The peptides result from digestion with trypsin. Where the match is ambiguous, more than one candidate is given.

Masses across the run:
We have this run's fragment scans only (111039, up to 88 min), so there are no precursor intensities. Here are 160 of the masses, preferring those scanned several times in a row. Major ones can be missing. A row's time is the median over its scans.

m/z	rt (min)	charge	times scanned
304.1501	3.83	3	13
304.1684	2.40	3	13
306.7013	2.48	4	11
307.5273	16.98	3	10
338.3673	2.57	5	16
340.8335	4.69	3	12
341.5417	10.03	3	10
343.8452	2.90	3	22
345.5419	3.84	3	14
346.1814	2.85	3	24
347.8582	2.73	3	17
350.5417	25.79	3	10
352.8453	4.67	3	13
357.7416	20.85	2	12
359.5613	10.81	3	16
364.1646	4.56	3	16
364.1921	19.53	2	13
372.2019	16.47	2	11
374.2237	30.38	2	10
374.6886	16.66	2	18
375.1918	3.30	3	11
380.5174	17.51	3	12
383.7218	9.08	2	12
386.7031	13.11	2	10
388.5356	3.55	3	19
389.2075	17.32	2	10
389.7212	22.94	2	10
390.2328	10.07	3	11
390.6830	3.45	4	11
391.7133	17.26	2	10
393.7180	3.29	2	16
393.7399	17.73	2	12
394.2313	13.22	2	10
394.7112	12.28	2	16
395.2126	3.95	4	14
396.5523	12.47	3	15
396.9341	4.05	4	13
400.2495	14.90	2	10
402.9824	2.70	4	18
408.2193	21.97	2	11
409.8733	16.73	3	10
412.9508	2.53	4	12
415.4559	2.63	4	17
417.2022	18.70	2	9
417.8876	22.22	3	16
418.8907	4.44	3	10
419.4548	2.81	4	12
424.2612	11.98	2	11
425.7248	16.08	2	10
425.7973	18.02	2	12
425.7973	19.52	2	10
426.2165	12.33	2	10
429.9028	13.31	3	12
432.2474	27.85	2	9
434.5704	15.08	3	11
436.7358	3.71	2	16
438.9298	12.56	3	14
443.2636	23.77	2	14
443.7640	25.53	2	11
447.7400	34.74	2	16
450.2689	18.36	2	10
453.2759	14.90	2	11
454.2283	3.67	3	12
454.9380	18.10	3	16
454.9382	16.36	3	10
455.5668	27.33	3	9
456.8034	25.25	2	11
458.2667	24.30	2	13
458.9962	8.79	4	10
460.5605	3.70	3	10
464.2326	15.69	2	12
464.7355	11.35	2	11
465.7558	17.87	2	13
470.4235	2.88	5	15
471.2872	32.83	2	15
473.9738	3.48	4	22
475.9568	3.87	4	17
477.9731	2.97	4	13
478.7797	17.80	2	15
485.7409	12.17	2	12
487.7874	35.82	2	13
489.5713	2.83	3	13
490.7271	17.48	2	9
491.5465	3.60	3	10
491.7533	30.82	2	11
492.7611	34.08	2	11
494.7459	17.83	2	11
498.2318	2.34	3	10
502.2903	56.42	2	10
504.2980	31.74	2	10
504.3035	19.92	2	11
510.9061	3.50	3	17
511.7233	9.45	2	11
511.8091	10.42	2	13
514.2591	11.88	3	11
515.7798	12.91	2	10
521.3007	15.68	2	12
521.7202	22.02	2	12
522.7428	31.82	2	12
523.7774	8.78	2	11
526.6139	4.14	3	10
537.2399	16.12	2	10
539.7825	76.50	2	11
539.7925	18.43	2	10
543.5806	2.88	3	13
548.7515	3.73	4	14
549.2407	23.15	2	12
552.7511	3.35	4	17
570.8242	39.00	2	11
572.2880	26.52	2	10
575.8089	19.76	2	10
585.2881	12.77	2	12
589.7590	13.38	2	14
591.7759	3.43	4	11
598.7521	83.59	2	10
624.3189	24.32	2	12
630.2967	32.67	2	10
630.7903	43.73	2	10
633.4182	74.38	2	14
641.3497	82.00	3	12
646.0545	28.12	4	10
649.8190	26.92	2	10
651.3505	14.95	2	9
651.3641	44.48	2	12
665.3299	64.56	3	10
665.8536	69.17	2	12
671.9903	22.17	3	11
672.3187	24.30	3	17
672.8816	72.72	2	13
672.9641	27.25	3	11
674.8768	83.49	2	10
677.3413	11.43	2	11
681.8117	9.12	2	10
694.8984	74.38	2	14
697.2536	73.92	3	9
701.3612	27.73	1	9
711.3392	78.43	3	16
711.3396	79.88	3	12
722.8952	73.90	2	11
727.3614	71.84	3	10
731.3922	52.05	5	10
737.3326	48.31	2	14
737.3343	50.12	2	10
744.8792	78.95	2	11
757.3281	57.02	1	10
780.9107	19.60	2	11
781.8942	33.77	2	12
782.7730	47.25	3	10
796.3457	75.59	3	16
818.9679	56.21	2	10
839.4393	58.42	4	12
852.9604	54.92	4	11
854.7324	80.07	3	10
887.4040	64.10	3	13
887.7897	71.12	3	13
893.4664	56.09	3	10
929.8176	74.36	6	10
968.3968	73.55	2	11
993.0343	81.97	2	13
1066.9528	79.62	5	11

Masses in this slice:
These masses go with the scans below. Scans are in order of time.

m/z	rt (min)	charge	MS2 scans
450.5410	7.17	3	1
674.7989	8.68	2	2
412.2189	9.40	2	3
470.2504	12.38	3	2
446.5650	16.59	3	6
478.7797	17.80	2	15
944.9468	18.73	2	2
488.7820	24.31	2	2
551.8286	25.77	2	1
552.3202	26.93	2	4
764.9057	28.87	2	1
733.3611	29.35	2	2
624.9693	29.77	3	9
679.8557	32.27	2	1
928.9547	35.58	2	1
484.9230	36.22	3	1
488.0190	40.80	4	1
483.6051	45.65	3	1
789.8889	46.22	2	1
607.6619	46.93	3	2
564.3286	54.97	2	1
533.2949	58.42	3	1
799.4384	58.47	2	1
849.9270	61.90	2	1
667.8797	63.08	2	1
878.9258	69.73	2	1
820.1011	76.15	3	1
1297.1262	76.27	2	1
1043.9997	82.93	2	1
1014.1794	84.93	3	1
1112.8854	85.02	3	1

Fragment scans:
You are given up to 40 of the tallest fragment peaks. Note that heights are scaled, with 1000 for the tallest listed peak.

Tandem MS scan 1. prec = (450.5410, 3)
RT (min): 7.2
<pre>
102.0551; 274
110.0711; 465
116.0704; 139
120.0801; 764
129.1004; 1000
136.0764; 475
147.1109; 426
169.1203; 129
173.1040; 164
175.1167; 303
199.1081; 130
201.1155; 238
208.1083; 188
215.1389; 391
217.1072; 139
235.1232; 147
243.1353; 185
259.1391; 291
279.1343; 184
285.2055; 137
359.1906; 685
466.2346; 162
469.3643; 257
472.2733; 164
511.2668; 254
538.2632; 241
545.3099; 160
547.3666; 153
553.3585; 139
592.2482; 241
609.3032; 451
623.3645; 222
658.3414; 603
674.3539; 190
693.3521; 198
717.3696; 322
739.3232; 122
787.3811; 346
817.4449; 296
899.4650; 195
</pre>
Assignments: {"120.0801": "immonium F", "136.0764": "immonium Y", "110.0711": "immonium H", "609.3032": "y5+", "175.1167": "y1+", "102.0551": "immonium E", "538.2632": "y4+", "592.2482": "b6+", "235.1232": "b2+", "217.1072": "b2-H2O+", "739.3232": "b7+"}
Interpretation: HPENGGFAEYAR as its M+2 isotope - 65% / something unlisted - 35%

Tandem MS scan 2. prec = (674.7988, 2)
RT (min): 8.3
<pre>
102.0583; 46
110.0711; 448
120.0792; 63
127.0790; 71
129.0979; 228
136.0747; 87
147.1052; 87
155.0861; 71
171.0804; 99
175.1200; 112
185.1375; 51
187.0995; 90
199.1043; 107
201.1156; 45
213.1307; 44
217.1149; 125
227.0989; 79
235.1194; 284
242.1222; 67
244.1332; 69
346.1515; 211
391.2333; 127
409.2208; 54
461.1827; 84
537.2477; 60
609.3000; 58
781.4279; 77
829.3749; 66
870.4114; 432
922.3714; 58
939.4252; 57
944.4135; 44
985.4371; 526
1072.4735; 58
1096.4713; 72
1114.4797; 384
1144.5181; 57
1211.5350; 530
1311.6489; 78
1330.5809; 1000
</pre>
Assignments: {"1211.5350": "y11+", "985.4371": "y9+", "110.0711": "immonium H", "870.4114": "y8+", "1114.4797": "y10+", "235.1194": "b2+", "346.1515": "b3-H2O+", "175.1200": "y1+", "136.0747": "immonium Y", "461.1827": "b4-H2O+", "1096.4713": "y10-H2O+", "120.0792": "immonium F", "922.3714": "b9-H2O+", "609.3000": "y5+", "409.2208": "y3+"}
Interpretation: HPEN[Deamidated]GGFAEYAR - 99%

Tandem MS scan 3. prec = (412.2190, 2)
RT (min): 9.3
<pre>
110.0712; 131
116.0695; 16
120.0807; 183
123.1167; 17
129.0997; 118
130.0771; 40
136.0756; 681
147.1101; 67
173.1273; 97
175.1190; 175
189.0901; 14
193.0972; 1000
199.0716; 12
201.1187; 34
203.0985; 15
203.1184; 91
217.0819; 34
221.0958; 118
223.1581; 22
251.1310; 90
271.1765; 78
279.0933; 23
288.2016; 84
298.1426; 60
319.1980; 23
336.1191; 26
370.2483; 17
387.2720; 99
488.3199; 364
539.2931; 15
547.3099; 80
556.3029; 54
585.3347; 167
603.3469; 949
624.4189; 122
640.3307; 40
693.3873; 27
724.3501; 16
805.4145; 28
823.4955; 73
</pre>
Assignments: {"193.0972": "a2+", "603.3469": "y5+", "136.0756": "immonium Y", "488.3199": "y4+", "175.1190": "y1+", "585.3347": "y5-H2O+", "387.2720": "y3+", "288.2016": "y2+", "271.1765": "y2-NH3+", "217.0819": "int DT", "336.1191": "b3+", "370.2483": "y3-NH3+", "199.0716": "int DT-H2O"}
Interpretation: GYDTVIR - 99%

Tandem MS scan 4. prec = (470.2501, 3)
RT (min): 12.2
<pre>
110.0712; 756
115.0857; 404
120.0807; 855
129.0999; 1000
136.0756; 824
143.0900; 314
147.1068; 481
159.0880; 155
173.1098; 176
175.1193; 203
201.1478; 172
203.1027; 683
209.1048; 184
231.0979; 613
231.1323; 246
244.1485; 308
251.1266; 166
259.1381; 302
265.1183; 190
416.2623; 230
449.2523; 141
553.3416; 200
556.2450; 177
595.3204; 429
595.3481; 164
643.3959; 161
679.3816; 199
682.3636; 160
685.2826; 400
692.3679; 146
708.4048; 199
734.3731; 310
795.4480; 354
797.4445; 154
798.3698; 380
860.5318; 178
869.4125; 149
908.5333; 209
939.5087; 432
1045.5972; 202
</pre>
Assignments: {"136.0756": "immonium Y", "110.0712": "immonium H", "795.4480": "y7+", "416.2623": "y4+", "908.5333": "y8+", "175.1193": "y1+", "1045.5972": "y9+", "265.1183": "a2+", "682.3636": "y6+"}
Interpretation: YEAHILEHAGIR - 99%
Probable second peptide in the scan: AALEM[Oxidation]FDK/2 at m/z 470.73, with y4+ 556.2450, y5+ 685.2826, y6+ 798.3698, y7+ 869.4125

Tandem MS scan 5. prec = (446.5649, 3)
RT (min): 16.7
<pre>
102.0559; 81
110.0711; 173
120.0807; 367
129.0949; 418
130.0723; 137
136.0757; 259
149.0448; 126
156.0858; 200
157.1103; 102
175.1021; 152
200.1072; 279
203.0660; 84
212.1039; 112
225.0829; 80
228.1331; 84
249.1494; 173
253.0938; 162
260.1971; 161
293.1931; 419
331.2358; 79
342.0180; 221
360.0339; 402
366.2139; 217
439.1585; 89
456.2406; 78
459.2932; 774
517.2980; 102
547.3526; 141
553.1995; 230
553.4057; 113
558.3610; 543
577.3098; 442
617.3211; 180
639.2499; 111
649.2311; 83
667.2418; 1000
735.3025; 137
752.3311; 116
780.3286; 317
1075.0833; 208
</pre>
Assignments: {"667.2418": "b7+", "459.2932": "y5+", "558.3610": "y6+", "780.3286": "b8+", "553.1995": "b6+", "110.0711": "immonium H", "253.0938": "b2+", "260.1971": "y2+", "752.3311": "a8+", "639.2499": "a7+", "439.1585": "b4+", "228.1331": "int VGA", "649.2311": "b7-H2O+", "102.0559": "immonium E", "331.2358": "y3+"}
Interpretation: DHGEGGNIVGAALK - 99%

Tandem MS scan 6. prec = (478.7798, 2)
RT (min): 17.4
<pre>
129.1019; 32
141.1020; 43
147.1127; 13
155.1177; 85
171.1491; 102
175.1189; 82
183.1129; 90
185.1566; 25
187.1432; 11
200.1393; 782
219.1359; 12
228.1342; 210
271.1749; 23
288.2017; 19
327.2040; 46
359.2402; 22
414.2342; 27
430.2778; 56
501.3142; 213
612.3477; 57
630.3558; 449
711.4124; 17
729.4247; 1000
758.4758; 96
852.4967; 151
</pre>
Assignments: {"729.4247": "y7+", "200.1393": "a2+", "630.3558": "y6+", "501.3142": "y5+", "228.1342": "b2+", "175.1189": "y1+", "612.3477": "y6-H2O+", "430.2778": "y4+", "327.2040": "b3+", "271.1749": "y2-NH3+", "359.2402": "y3+", "288.2017": "y2+", "711.4124": "y7-H2O+"}
Interpretation: NIVEAAAIR - 99%

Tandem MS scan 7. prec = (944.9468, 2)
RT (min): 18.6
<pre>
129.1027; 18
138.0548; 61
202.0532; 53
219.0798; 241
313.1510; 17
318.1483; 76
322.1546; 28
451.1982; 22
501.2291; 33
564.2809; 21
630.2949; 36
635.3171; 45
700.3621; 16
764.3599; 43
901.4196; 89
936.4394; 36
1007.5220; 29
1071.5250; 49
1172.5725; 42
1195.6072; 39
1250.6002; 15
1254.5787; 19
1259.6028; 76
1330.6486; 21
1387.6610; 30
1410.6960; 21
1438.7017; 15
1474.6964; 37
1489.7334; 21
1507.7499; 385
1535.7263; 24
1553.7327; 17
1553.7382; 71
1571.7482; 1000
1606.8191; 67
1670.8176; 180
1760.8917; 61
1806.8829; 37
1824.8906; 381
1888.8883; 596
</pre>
Assignments: {"1571.7482": "y15+", "1888.8883": "precursor+", "1507.7499": "y15-CH4SO+", "219.0798": "b2+", "1670.8176": "y16+", "901.4196": "y7+", "318.1483": "b3+", "1259.6028": "y11+", "1553.7382": "y15-H2O+", "1606.8191": "y16-CH4SO+", "1071.5250": "y9+", "635.3171": "y5+", "764.3599": "y6+", "1172.5725": "y10+", "1195.6072": "y11-CH4SO+", "1474.6964": "y14+", "936.4394": "precursor-NH3++", "630.2949": "b7+", "501.2291": "int PSGAST", "1387.6610": "y13+", "1007.5220": "y9-CH4SO+", "322.1546": "y2+", "451.1982": "y3+", "1410.6960": "a15+", "564.2809": "y4+", "1330.6486": "y12+", "1254.5787": "b13+", "313.1510": "int PSGA", "700.3621": "y6-CH4SO+", "1438.7017": "b15+"}
Interpretation: AM[Oxidation]VPSGASTGIHEALEM[Oxidation]R - 99%

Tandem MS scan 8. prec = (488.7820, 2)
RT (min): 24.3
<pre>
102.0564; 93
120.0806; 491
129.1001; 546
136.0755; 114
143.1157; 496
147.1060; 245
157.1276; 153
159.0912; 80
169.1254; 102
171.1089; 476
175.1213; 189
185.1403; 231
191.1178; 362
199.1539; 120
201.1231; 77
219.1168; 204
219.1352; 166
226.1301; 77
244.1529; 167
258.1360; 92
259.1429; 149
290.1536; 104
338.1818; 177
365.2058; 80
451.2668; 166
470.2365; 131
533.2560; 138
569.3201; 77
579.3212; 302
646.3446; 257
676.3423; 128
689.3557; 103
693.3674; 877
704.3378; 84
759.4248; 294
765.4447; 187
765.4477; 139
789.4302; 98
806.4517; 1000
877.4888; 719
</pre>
Assignments: {"806.4517": "y6+", "693.3674": "y5+", "877.4888": "y7+", "143.1157": "a2+", "579.3212": "y4+", "175.1213": "y1+", "338.1818": "y2+", "451.2668": "y3+", "676.3423": "y5-NH3+", "136.0755": "immonium Y", "789.4302": "y6-NH3+"}
Interpretation: VALNQLYR - 99%

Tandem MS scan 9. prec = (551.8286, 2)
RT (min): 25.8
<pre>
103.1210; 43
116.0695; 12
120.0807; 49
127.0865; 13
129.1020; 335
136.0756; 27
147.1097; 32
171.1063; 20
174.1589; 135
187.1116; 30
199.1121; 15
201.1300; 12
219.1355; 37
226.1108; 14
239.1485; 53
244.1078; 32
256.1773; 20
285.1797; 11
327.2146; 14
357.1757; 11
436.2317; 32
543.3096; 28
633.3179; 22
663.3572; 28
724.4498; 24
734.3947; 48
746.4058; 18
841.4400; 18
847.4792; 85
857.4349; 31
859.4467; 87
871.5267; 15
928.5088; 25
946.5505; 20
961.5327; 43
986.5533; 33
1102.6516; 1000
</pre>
Assignments: {"1102.6516": "precursor+", "847.4792": "y8+", "239.1485": "b2-NH3+", "120.0807": "immonium F", "734.3947": "y7+", "986.5533": "y9-NH3+", "436.2317": "y4+", "663.3572": "y6+", "543.3096": "precursor-NH3++", "724.4498": "b7+", "256.1773": "b2+"}
Interpretation: VRIAINGFGR - 99%

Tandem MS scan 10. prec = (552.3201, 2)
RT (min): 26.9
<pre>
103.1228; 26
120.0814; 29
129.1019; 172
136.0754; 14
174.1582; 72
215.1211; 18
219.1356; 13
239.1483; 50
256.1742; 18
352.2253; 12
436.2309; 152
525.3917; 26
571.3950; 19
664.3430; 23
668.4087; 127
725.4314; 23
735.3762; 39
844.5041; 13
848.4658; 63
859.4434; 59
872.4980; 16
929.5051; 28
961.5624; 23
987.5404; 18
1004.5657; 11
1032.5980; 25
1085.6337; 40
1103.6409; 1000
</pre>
Against scan 9, the neutral mass is about 0.98 Da heavier. Recurring here: that scan's b2+ and y4+. Moved by the same mass: that scan's b7+ to 725.4314, y6+ to 664.3430, y7+ to 735.3762, y8+ to 848.4658.
Assignments: {"436.2309": "y4+", "668.4087": "b6+", "848.4658": "y8+", "239.1483": "b2-NH3+", "735.3762": "y7+", "120.0814": "immonium F", "725.4314": "b7+", "664.3430": "y6+", "256.1742": "b2+", "987.5404": "y9-NH3+", "872.4980": "b8+", "844.5041": "a8+", "1004.5657": "y9+"}
Interpretation: VRIAIN[Deamidated]GFGR - 99%

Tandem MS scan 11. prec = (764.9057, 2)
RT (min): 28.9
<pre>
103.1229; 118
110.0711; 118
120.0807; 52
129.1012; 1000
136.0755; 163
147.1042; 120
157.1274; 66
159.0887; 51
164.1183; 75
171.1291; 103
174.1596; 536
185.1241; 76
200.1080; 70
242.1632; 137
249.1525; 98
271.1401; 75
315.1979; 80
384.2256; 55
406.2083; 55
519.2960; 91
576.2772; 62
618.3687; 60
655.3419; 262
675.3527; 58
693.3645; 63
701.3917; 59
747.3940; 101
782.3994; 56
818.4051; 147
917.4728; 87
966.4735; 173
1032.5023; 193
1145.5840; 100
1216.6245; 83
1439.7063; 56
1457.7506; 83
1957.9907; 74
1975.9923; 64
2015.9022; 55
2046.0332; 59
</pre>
Assignments: {"129.1012": "y1-H2O+", "655.3419": "y6+", "1032.5023": "y9+", "136.0755": "immonium Y", "818.4051": "y7+", "1145.5840": "y10+", "917.4728": "y8+", "1216.6245": "y11+", "271.1401": "int AGAA", "384.2256": "b5+"}
Interpretation: IAGAALDVYPNEPAK - 99%

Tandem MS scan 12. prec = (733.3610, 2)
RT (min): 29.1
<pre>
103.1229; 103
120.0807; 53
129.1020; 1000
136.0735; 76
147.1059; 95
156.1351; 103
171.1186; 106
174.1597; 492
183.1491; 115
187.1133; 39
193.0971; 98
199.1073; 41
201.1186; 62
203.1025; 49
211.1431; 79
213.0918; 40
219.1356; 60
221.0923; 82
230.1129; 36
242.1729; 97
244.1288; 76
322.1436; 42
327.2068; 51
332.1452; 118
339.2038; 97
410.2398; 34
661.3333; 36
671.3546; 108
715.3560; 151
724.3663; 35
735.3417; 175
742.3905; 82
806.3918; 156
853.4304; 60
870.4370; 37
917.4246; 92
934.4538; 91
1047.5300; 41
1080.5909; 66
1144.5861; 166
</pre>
Assignments: {"129.1020": "y1-H2O+", "735.3417": "y6+", "1144.5861": "y10+", "806.3918": "y7+", "671.3546": "y6-CH4SO+", "193.0971": "a2+", "339.2038": "int PLQ", "917.4246": "y8-NH3+", "934.4538": "y8+", "221.0923": "b2+", "742.3905": "y7-CH4SO+", "244.1288": "y2-NH3+", "136.0735": "immonium Y", "1080.5909": "y10-CH4SO+", "322.1436": "b3+", "1047.5300": "y9+", "724.3663": "precursor-H2O++", "410.2398": "int PLQA"}
Interpretation: GYTPLQAPVM[Oxidation]MNK - 50% / GYTPLQAPVMM[Oxidation]NK - 45%
The peaks do not settle the modification site.

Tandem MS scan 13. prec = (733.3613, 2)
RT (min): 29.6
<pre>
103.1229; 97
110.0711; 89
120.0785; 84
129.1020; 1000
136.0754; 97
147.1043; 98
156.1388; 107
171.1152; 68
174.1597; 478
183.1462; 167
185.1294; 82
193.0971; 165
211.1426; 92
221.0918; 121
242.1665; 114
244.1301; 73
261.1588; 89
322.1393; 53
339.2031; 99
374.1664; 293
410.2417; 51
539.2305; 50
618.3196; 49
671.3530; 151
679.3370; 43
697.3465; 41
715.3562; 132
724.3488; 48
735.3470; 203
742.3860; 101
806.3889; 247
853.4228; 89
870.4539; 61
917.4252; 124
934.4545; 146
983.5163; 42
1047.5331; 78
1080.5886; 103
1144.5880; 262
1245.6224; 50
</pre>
Assignments: {"129.1020": "y1-H2O+", "1144.5880": "y10+", "806.3889": "y7+", "735.3470": "y6+", "193.0971": "a2+", "671.3530": "y6-CH4SO+", "934.4545": "y8+", "917.4252": "y8-NH3+", "221.0918": "b2+", "1080.5886": "y10-CH4SO+", "742.3860": "y7-CH4SO+", "339.2031": "int PLQ", "136.0754": "immonium Y", "261.1588": "y2+", "1047.5331": "y9+", "244.1301": "y2-NH3+", "870.4539": "y8-CH4SO+", "322.1393": "b3+", "410.2417": "int PLQA", "539.2305": "y4+", "1245.6224": "y11+", "724.3488": "precursor-H2O++"}
Interpretation: GYTPLQAPVMM[Oxidation]NK - 55% / GYTPLQAPVM[Oxidation]MNK - 45%
The peaks do not settle the modification site.

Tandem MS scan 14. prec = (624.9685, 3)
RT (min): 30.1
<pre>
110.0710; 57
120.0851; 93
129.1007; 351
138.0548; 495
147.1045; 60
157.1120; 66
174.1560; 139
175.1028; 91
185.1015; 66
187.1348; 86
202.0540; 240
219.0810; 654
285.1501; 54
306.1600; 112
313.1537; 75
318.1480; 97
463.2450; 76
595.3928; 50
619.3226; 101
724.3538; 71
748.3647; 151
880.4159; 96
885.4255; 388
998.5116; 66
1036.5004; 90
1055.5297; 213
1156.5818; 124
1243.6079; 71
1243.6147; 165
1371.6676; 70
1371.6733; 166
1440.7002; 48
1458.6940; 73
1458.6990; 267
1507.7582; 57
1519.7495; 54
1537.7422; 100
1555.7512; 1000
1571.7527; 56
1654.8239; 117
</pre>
Compared with scan 7, the neutral mass is about 16.00 Da lighter. Recurring here: that scan's b2+ and b3+. Shifted by that mass: scan 7's y2+ to 306.1600, y5+ to 619.3226, y6+ to 748.3647, y7+ to 885.4255, y9+ to 1055.5297.
Assignments: {"1555.7512": "y15+", "219.0810": "b2+", "885.4255": "y7+", "1458.6990": "y14+", "1055.5297": "y9+", "748.3647": "y6+", "1156.5818": "y10+", "1654.8239": "y16+", "306.1600": "y2+", "619.3226": "y5+", "1537.7422": "y15-H2O+", "318.1480": "b3+", "1243.6079": "y11+", "1371.6676": "y13+", "998.5116": "y8+", "110.0710": "immonium H", "1440.7002": "y14-H2O+"}
Interpretation: AM[Oxidation]VPSGASTGIHEALEMR - 99%

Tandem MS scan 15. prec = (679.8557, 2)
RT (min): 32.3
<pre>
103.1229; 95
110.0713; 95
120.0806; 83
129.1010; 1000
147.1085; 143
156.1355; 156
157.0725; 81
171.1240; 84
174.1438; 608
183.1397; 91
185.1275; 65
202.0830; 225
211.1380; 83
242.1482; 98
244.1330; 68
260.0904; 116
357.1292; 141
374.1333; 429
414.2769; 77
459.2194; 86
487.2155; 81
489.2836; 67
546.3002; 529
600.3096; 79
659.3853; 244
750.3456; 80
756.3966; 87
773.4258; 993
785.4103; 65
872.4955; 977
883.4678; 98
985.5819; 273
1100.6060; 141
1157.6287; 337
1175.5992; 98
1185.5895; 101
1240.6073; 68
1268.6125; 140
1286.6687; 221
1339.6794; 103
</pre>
Assignments: {"773.4258": "y8+", "872.4955": "y9+", "546.3002": "y6+", "374.1333": "b4+", "1157.6287": "y12+", "985.5819": "y10+", "659.3853": "y7+", "202.0830": "b2+", "1100.6060": "y11+", "260.0904": "int SGD", "756.3966": "y8-NH3+", "459.2194": "a5+", "487.2155": "b5+", "489.2836": "y5+"}
Interpretation: NSGDIVNLGSVAGR - 99%

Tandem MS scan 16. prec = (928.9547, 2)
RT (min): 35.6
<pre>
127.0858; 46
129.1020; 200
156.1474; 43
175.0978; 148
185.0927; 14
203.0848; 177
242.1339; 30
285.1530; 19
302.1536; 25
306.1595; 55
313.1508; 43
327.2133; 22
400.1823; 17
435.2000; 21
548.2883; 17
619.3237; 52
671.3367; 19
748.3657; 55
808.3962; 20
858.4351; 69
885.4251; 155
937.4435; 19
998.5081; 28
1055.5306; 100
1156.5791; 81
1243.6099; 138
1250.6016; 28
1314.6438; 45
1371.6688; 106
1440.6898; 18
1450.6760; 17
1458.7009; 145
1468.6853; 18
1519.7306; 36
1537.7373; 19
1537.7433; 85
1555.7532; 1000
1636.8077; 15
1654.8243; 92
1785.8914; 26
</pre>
Relative to scan 14, this peptide measures about 15.99 Da lighter. The peaks in common include scan 14's y8+, y9+, y10+, y11+, y13+, y14+, y15+ and y16+. Shifted by that mass: scan 14's b3+ to 302.1536.
Assignments: {"1555.7532": "y15+", "203.0848": "b2+", "885.4251": "y7+", "1458.7009": "y14+", "1243.6099": "y11+", "1371.6688": "y13+", "1055.5306": "y9+", "1654.8243": "y16+", "1537.7433": "y15-H2O+", "1156.5791": "y10+", "748.3657": "y6+", "306.1595": "y2+", "619.3237": "y5+", "1314.6438": "y12+", "313.1508": "int PSGA", "998.5081": "y8+", "302.1536": "b3+", "435.2000": "y3+", "1440.6898": "y14-H2O+", "548.2883": "y4+", "400.1823": "int PSGAS", "1636.8077": "y16-H2O+", "185.0927": "int PS"}
Interpretation: AMVPSGASTGIHEALEMR - 99%

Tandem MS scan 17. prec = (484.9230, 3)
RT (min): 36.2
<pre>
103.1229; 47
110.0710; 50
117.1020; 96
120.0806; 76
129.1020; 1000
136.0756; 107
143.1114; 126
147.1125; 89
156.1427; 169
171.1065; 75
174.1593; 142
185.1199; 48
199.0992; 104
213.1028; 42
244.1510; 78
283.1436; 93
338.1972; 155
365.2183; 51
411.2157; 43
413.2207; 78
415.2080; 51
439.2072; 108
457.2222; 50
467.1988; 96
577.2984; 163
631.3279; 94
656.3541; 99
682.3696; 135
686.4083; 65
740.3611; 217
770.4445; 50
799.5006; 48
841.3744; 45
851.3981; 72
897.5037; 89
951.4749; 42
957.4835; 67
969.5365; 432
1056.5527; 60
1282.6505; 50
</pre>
Assignments: {"129.1020": "y1-H2O+", "656.3541": "y5+", "147.1125": "y1+", "413.2207": "y7-NH3++", "957.4835": "y8+", "1056.5527": "y9+", "415.2080": "y3+", "1282.6505": "y11+", "110.0710": "immonium H"}
Interpretation: VAPEVDSVLQHMK - 90%

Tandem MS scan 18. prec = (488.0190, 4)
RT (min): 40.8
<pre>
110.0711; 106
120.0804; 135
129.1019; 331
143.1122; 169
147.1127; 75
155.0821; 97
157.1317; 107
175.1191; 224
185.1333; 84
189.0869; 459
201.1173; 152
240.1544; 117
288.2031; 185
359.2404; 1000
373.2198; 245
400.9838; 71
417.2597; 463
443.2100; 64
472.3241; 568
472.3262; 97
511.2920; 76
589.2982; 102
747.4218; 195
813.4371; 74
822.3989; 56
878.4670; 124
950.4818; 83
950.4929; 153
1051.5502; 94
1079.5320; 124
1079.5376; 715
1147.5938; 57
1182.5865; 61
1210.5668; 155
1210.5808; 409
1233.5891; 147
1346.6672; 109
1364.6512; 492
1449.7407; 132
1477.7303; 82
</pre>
Assignments: {"359.2404": "y3+", "1079.5376": "b9+", "472.3241": "y4+", "1364.6512": "b12+", "1210.5808": "b10+", "175.1191": "y1+", "288.2031": "y2+", "950.4929": "b8+", "1449.7407": "a13+", "110.0711": "immonium H", "155.0821": "int PG", "1477.7303": "b13+", "813.4371": "b7+", "1182.5865": "a10+"}
Interpretation: KEIELAEHEMPGLIAIR - 99%

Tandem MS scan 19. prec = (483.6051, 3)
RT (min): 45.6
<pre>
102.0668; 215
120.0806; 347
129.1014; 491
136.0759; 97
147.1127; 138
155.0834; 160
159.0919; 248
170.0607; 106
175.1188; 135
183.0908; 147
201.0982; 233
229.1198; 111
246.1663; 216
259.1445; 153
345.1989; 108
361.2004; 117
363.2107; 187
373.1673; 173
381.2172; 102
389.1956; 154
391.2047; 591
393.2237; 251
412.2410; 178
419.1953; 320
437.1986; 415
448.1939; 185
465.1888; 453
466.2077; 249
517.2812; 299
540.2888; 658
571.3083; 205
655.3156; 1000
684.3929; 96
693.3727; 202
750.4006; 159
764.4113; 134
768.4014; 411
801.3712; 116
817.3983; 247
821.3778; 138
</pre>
Assignments: {"129.1014": "y1-H2O+", "120.0806": "immonium F", "159.0919": "immonium W", "571.3083": "b5+", "693.3727": "y5+", "147.1127": "y1+", "764.4113": "y6+", "684.3929": "b6+"}
Interpretation: KLAEELAWNFVK as its M+1 isotope - 75% / something unlisted - 25%

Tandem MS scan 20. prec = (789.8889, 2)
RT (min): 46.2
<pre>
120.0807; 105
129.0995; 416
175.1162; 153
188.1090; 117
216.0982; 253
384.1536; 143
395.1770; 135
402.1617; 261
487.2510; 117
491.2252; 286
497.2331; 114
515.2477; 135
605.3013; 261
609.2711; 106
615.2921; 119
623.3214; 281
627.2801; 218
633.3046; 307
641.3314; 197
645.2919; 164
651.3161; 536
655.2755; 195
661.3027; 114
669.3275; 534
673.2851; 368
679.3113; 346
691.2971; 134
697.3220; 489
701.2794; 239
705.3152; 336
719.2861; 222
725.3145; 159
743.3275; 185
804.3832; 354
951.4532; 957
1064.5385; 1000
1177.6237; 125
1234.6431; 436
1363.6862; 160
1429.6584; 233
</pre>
Assignments: {"1064.5385": "y9+", "951.4532": "y8+", "1234.6431": "y11+", "804.3832": "y7+", "705.3152": "y6+", "491.2252": "y4+", "402.1617": "b4+", "216.0982": "b2+", "1363.6862": "y12+", "175.1162": "y1+", "384.1536": "b4-H2O+", "515.2477": "b5+", "1177.6237": "y10+", "487.2510": "a5+", "497.2331": "b5-H2O+", "120.0807": "immonium F"}
Interpretation: NTEGIIFVVDSNDR - 99%

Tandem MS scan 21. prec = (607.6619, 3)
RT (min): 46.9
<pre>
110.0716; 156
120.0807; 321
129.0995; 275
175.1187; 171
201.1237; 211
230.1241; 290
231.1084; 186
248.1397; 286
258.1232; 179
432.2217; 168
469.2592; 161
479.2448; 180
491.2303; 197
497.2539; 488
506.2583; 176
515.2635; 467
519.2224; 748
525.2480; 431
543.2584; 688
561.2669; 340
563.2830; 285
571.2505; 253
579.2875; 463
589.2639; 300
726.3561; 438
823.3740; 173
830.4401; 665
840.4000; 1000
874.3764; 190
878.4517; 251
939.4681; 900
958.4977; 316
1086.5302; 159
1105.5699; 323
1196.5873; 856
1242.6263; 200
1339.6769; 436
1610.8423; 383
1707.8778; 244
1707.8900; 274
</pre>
Assignments: {"830.4401": "y8+", "1339.6769": "y13+", "1610.8423": "y16+", "1105.5699": "y11+", "120.0807": "immonium F", "958.4977": "y10+", "563.2830": "y5+", "1707.8900": "y17+", "1242.6263": "y12+", "506.2583": "y4+", "110.0716": "immonium H"}
Interpretation: IPSLAPHFGAPAVGPFDK - 99%

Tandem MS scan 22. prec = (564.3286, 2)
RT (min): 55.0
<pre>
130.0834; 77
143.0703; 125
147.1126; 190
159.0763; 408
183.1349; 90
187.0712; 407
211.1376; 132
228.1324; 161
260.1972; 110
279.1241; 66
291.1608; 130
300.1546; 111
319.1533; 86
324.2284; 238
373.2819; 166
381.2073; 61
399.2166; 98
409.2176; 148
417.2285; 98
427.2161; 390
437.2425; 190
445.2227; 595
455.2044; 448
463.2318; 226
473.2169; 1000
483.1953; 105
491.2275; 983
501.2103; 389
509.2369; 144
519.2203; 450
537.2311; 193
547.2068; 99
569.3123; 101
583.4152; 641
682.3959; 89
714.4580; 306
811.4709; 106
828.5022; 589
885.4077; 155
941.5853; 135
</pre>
Assignments: {"583.4152": "y5+", "828.5022": "y7+", "159.0763": "a2+", "187.0712": "b2+", "714.4580": "y6+", "324.2284": "int PIL", "147.1126": "y1+", "373.2819": "y3+", "941.5853": "y8+", "300.1546": "b3+", "260.1972": "y2+", "811.4709": "y7-NH3+"}
Interpretation: DALNMPILIK - 99%

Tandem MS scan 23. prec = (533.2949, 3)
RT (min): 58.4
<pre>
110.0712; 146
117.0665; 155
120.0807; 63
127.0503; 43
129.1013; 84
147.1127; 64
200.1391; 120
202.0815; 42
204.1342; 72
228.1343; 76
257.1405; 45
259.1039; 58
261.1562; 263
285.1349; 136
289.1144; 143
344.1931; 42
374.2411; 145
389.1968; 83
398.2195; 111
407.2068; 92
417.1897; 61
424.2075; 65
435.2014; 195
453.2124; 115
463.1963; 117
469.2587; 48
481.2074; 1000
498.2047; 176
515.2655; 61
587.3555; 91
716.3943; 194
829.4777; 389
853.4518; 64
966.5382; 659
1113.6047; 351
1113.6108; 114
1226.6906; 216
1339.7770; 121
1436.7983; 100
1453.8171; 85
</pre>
Assignments: {"966.5382": "y9+", "829.4777": "y8+", "1113.6047": "y10+", "261.1562": "y3+", "1226.6906": "y11+", "716.3943": "y7+", "117.0665": "a2+", "110.0712": "immonium H", "374.2411": "y4+", "285.1349": "int FH", "1339.7770": "y12+", "200.1391": "int NL-CO", "398.2195": "int LFH", "1436.7983": "y13-NH3+", "587.3555": "y6+", "1453.8171": "y13+", "129.1013": "y1-H2O+", "228.1343": "int NL", "204.1342": "y2+", "147.1127": "y1+", "120.0807": "immonium F", "259.1039": "b3+", "257.1405": "int FH-CO", "127.0503": "b2-H2O+", "202.0815": "int SN"}
Interpretation: GSNLLFHLENVLGGK - 99%

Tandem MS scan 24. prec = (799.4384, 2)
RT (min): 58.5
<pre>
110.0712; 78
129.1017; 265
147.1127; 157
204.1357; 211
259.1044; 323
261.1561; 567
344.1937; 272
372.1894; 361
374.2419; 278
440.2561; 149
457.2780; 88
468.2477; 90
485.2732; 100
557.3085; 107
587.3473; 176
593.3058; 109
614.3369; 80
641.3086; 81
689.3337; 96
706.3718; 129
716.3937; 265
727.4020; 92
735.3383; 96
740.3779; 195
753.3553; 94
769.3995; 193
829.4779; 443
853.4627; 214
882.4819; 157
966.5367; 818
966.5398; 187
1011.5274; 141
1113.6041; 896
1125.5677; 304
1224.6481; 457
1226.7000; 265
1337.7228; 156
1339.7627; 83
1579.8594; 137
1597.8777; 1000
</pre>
Same neutral mass as scan 23, at another charge and at about the same time. Recurring here: that scan's y4+, y6+, y7+, y8+, y9+, y10+, y11+ and y12+.
Assignments: {"1597.8777": "precursor+", "1113.6041": "y10+", "966.5367": "y9+", "261.1561": "y3+", "1224.6481": "b11+", "829.4779": "y8+", "372.1894": "b4+", "259.1044": "b3+", "1125.5677": "b10+", "374.2419": "y4+", "344.1937": "a4+", "129.1017": "y1-H2O+", "716.3937": "y7+", "1226.7000": "y11+", "204.1357": "y2+", "769.3995": "b7+", "587.3473": "y6+", "147.1127": "y1+", "882.4819": "b8+", "1337.7228": "b12+", "1011.5274": "b9+", "557.3085": "y10++", "485.2732": "b5+", "727.4020": "y13++", "468.2477": "b5-NH3+", "457.2780": "a5+", "1339.7627": "y12+", "614.3369": "b6-H2O+", "110.0712": "immonium H"}
Interpretation: GSNLLFHLENVLGGK - 99%

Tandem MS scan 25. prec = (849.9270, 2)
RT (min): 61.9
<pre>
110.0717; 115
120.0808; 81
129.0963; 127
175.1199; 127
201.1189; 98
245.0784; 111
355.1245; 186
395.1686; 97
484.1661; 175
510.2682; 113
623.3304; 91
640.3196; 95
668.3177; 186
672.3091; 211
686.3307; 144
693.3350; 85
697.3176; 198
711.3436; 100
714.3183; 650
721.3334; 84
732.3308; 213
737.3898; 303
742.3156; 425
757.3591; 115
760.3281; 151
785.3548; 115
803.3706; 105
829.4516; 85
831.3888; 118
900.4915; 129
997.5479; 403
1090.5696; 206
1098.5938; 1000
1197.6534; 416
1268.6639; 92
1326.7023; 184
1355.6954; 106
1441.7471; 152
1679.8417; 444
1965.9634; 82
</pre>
Assignments: {"1098.5938": "y9+", "1197.6534": "y10+", "997.5479": "y8+", "737.3898": "y6+", "355.1245": "b4-NH3+", "1326.7023": "y11+", "484.1661": "b5-NH3+", "1441.7471": "y12+", "175.1199": "y1+", "510.2682": "y4+", "120.0808": "immonium F"}
Interpretation: QGADEVTFLNITSFR as its M+1 isotope - 95%

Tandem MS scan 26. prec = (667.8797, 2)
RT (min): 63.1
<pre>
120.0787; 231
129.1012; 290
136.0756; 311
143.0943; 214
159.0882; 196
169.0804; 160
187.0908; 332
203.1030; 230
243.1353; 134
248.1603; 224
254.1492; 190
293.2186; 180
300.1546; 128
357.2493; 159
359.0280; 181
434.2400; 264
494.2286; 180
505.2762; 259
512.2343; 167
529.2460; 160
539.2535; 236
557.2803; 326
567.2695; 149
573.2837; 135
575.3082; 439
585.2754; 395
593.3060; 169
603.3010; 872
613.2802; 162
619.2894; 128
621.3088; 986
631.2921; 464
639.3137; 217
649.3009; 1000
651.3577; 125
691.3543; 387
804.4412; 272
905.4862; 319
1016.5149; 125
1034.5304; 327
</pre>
Assignments: {"691.3543": "y5+", "905.4862": "y7+", "129.1012": "y1-H2O+", "804.4412": "y6+", "434.2400": "y3+", "505.2762": "y4+", "248.1603": "y2+", "300.1546": "b3+"}
Interpretation: EGIKTLWAWTK as its M+2 isotope - 90%

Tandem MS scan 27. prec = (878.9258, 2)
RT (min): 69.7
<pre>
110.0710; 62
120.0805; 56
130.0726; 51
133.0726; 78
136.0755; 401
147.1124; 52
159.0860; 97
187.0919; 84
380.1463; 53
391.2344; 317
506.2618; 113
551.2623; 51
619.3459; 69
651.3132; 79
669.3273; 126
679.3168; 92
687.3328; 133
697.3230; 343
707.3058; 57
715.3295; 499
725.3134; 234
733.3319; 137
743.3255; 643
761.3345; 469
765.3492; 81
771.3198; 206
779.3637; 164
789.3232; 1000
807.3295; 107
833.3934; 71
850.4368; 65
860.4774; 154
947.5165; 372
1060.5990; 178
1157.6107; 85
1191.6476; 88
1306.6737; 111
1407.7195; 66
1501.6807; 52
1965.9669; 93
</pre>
Assignments: {"136.0755": "immonium Y", "947.5165": "y9+", "391.2344": "y3+", "1060.5990": "y10+", "506.2618": "y4+", "1306.6737": "y12+", "1191.6476": "y11+", "619.3459": "y5+", "1407.7195": "y13+", "120.0805": "immonium F", "380.1463": "int YTD", "147.1124": "y1+"}
Interpretation: GEYTDMLSAGIIDPFK - 99%

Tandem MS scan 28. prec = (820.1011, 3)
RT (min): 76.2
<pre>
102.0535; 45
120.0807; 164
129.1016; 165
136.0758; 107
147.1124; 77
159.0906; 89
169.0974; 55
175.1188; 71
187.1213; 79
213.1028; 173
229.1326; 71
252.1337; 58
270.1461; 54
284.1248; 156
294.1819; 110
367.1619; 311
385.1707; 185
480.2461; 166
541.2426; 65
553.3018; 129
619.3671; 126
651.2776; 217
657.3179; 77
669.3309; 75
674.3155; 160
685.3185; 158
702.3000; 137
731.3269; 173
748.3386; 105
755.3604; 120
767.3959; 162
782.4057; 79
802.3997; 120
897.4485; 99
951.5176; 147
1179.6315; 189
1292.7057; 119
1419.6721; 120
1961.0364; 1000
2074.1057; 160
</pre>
Assignments: {"1961.0364": "y18+", "367.1619": "b4-H2O+", "1179.6315": "y11+", "385.1707": "b4+", "480.2461": "b5-H2O+", "129.1016": "y1-H2O+", "120.0807": "immonium F", "767.3959": "y7+", "2074.1057": "y19+", "284.1248": "b3+", "951.5176": "y9+", "1292.7057": "y12+", "294.1819": "y2+", "159.0906": "immonium W", "147.1124": "y1+", "541.2426": "int PWGAE", "252.1337": "int PAT-H2O", "169.0974": "int PA", "270.1461": "int PAT", "102.0535": "immonium E"}
Interpretation: DPATLPWGAEKIDIAIDSTGIFK - 90%

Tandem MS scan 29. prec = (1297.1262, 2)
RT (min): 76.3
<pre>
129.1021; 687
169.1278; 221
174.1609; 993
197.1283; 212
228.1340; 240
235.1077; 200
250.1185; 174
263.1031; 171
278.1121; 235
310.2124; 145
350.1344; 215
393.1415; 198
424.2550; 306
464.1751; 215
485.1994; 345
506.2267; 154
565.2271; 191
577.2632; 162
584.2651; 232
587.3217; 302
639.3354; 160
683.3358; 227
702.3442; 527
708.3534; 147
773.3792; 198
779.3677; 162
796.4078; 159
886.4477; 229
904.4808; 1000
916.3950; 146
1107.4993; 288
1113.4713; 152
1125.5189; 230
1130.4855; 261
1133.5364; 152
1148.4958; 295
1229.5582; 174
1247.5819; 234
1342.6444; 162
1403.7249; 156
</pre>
Assignments: {"904.4808": "y8+", "702.3442": "int PVLNYD", "485.1994": "int PNSAD", "424.2550": "int PVLN", "587.3217": "int PVLNY", "1148.4958": "b11+", "1130.4855": "b11-H2O+", "584.2651": "int PNSADV", "464.1751": "int NYDA", "350.1344": "b3+", "235.1077": "a2+", "393.1415": "int NYD", "565.2271": "b5+", "1229.5582": "b12-H2O+", "263.1031": "b2+", "1342.6444": "b13-H2O+", "577.2632": "y5-H2O+", "506.2267": "int LNYD", "708.3534": "y6+", "916.3950": "b9-H2O+", "310.2124": "int PVL"}
Interpretation: DFSTNPNSADVVLNSQPVLNYDAL - 90%

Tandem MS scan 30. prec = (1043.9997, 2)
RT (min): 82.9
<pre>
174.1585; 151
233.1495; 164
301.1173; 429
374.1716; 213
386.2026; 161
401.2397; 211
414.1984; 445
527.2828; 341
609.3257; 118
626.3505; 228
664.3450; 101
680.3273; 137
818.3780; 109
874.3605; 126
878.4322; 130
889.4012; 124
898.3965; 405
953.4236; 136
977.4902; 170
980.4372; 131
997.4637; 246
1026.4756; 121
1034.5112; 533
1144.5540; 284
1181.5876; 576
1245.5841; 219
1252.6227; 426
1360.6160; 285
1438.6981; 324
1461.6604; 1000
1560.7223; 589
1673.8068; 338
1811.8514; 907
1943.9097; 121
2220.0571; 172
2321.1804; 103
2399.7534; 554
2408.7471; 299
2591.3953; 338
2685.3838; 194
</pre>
Assignments: {"1461.6604": "y13+", "1560.7223": "y14+", "414.1984": "b4+", "301.1173": "b3+", "898.3965": "y8+", "527.2828": "b5+", "1673.8068": "y15+", "1360.6160": "y12+", "997.4637": "y9+", "626.3505": "b6+", "1245.5841": "y11+", "977.4902": "y18-H2O++", "386.2026": "a4+", "680.3273": "y6+", "980.4372": "y9-NH3+", "609.3257": "b6-NH3+"}
Interpretation: DANILVTDTFVSMGEEFAK - 99%
Probable second peptide in the scan: EFPFEWAFGGTSDTLEVR/2 at m/z 1044.49, with b3+ 374.1716, y10+ 1034.5112, y11+ 1181.5876, y12+ 1252.6227, y13+ 1438.6981, y16+ 1811.8514

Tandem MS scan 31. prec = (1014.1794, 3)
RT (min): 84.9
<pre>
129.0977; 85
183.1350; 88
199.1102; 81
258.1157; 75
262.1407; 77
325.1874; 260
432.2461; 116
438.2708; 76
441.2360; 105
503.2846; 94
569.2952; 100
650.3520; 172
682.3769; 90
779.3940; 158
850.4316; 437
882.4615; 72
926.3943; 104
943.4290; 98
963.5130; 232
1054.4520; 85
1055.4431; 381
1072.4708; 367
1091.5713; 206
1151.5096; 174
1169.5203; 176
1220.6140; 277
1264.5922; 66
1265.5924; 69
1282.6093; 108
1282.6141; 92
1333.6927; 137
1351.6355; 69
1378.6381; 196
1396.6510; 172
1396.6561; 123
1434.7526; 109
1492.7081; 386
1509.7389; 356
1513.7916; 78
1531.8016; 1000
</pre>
Assignments: {"1531.8016": "y14+", "850.4316": "y8+", "1492.7081": "b13-NH3+", "1055.4431": "b9-NH3+", "1072.4708": "b9+", "1509.7389": "b13+", "1220.6140": "y11+", "325.1874": "int PLN", "963.5130": "y9+", "1091.5713": "y10+", "1378.6381": "b12-H2O+", "1169.5203": "b10+", "1151.5096": "b10-H2O+", "650.3520": "y6+", "1396.6510": "b12+", "779.3940": "y7+", "1333.6927": "y12+", "432.2461": "y4+", "1434.7526": "y13+", "1282.6093": "b11+", "441.2360": "int PTLE", "926.3943": "b8-NH3+", "569.2952": "int PTLEQ", "943.4290": "b8+", "503.2846": "y5+", "682.3769": "int PTLEQI", "1054.4520": "b9-H2O+", "1513.7916": "y14-H2O+", "262.1407": "y2+", "438.2708": "int PLNL", "1265.5924": "b11-NH3+", "1264.5922": "b11-H2O+"}
Interpretation: QETVHSFNEPLNLPTLEQIAEFAGLDK - 99%

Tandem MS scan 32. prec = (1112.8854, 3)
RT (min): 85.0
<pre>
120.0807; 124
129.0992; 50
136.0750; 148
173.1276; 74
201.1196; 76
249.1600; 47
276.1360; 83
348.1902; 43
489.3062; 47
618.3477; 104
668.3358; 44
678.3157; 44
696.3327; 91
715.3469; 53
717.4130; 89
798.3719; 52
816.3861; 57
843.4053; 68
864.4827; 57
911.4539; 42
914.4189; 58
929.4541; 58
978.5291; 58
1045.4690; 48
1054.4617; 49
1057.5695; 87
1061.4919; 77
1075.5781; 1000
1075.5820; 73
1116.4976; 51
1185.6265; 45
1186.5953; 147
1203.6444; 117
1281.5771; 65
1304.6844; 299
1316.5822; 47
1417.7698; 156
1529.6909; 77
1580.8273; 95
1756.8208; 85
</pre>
Assignments: {"1075.5781": "y9+", "1304.6844": "y11+", "1417.7698": "y12+", "136.0750": "immonium Y", "1186.5953": "y10-NH3+", "120.0807": "immonium F", "1203.6444": "y10+", "618.3477": "y5+", "1580.8273": "y13+", "696.3327": "b6+", "717.4130": "y6+", "1057.5695": "y9-H2O+", "1756.8208": "b16+", "276.1360": "int FQ", "1529.6909": "b14+", "201.1196": "b2+", "173.1276": "a2+", "843.4053": "b7+", "978.5291": "y8+", "864.4827": "y7+", "1116.4976": "b10+", "1045.4690": "b9+", "489.3062": "y4+", "1316.5822": "b12+", "1185.6265": "y10-H2O+", "668.3358": "a6+", "678.3157": "b6-H2O+", "348.1902": "b3+"}
Interpretation: SLFQGYFSDAAENVNLYLTQPNFVEQTLK - 99%

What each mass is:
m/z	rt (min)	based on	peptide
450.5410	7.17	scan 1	HPENGGFAEYAR as its M+2 isotope (uncertain)
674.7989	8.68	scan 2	HPEN[Deamidated]GGFAEYAR
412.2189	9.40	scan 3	GYDTVIR
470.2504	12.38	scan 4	YEAHILEHAGIR
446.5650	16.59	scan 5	DHGEGGNIVGAALK
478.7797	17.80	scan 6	NIVEAAAIR
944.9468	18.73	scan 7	AM[Oxidation]VPSGASTGIHEALEM[Oxidation]R
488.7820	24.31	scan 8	VALNQLYR
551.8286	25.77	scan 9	VRIAINGFGR
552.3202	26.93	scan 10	VRIAIN[Deamidated]GFGR
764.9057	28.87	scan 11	IAGAALDVYPNEPAK
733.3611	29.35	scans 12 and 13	GYTPLQAPVMM[Oxidation]NK (site uncertain)
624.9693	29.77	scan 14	AM[Oxidation]VPSGASTGIHEALEMR
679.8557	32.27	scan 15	NSGDIVNLGSVAGR
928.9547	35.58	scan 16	AMVPSGASTGIHEALEMR
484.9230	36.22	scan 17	VAPEVDSVLQHMK
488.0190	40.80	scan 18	KEIELAEHEMPGLIAIR
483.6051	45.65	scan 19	KLAEELAWNFVK as its M+1 isotope (uncertain)
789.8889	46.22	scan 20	NTEGIIFVVDSNDR
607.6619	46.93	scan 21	IPSLAPHFGAPAVGPFDK
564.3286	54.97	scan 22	DALNMPILIK
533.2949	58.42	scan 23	GSNLLFHLENVLGGK
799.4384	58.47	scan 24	GSNLLFHLENVLGGK
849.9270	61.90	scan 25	QGADEVTFLNITSFR as its M+1 isotope
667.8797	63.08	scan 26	EGIKTLWAWTK as its M+2 isotope
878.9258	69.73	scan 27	GEYTDMLSAGIIDPFK
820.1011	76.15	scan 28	DPATLPWGAEKIDIAIDSTGIFK
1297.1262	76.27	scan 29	DFSTNPNSADVVLNSQPVLNYDAL
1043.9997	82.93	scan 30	DANILVTDTFVSMGEEFAK
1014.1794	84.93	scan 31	QETVHSFNEPLNLPTLEQIAEFAGLDK
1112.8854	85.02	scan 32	SLFQGYFSDAAENVNLYLTQPNFVEQTLK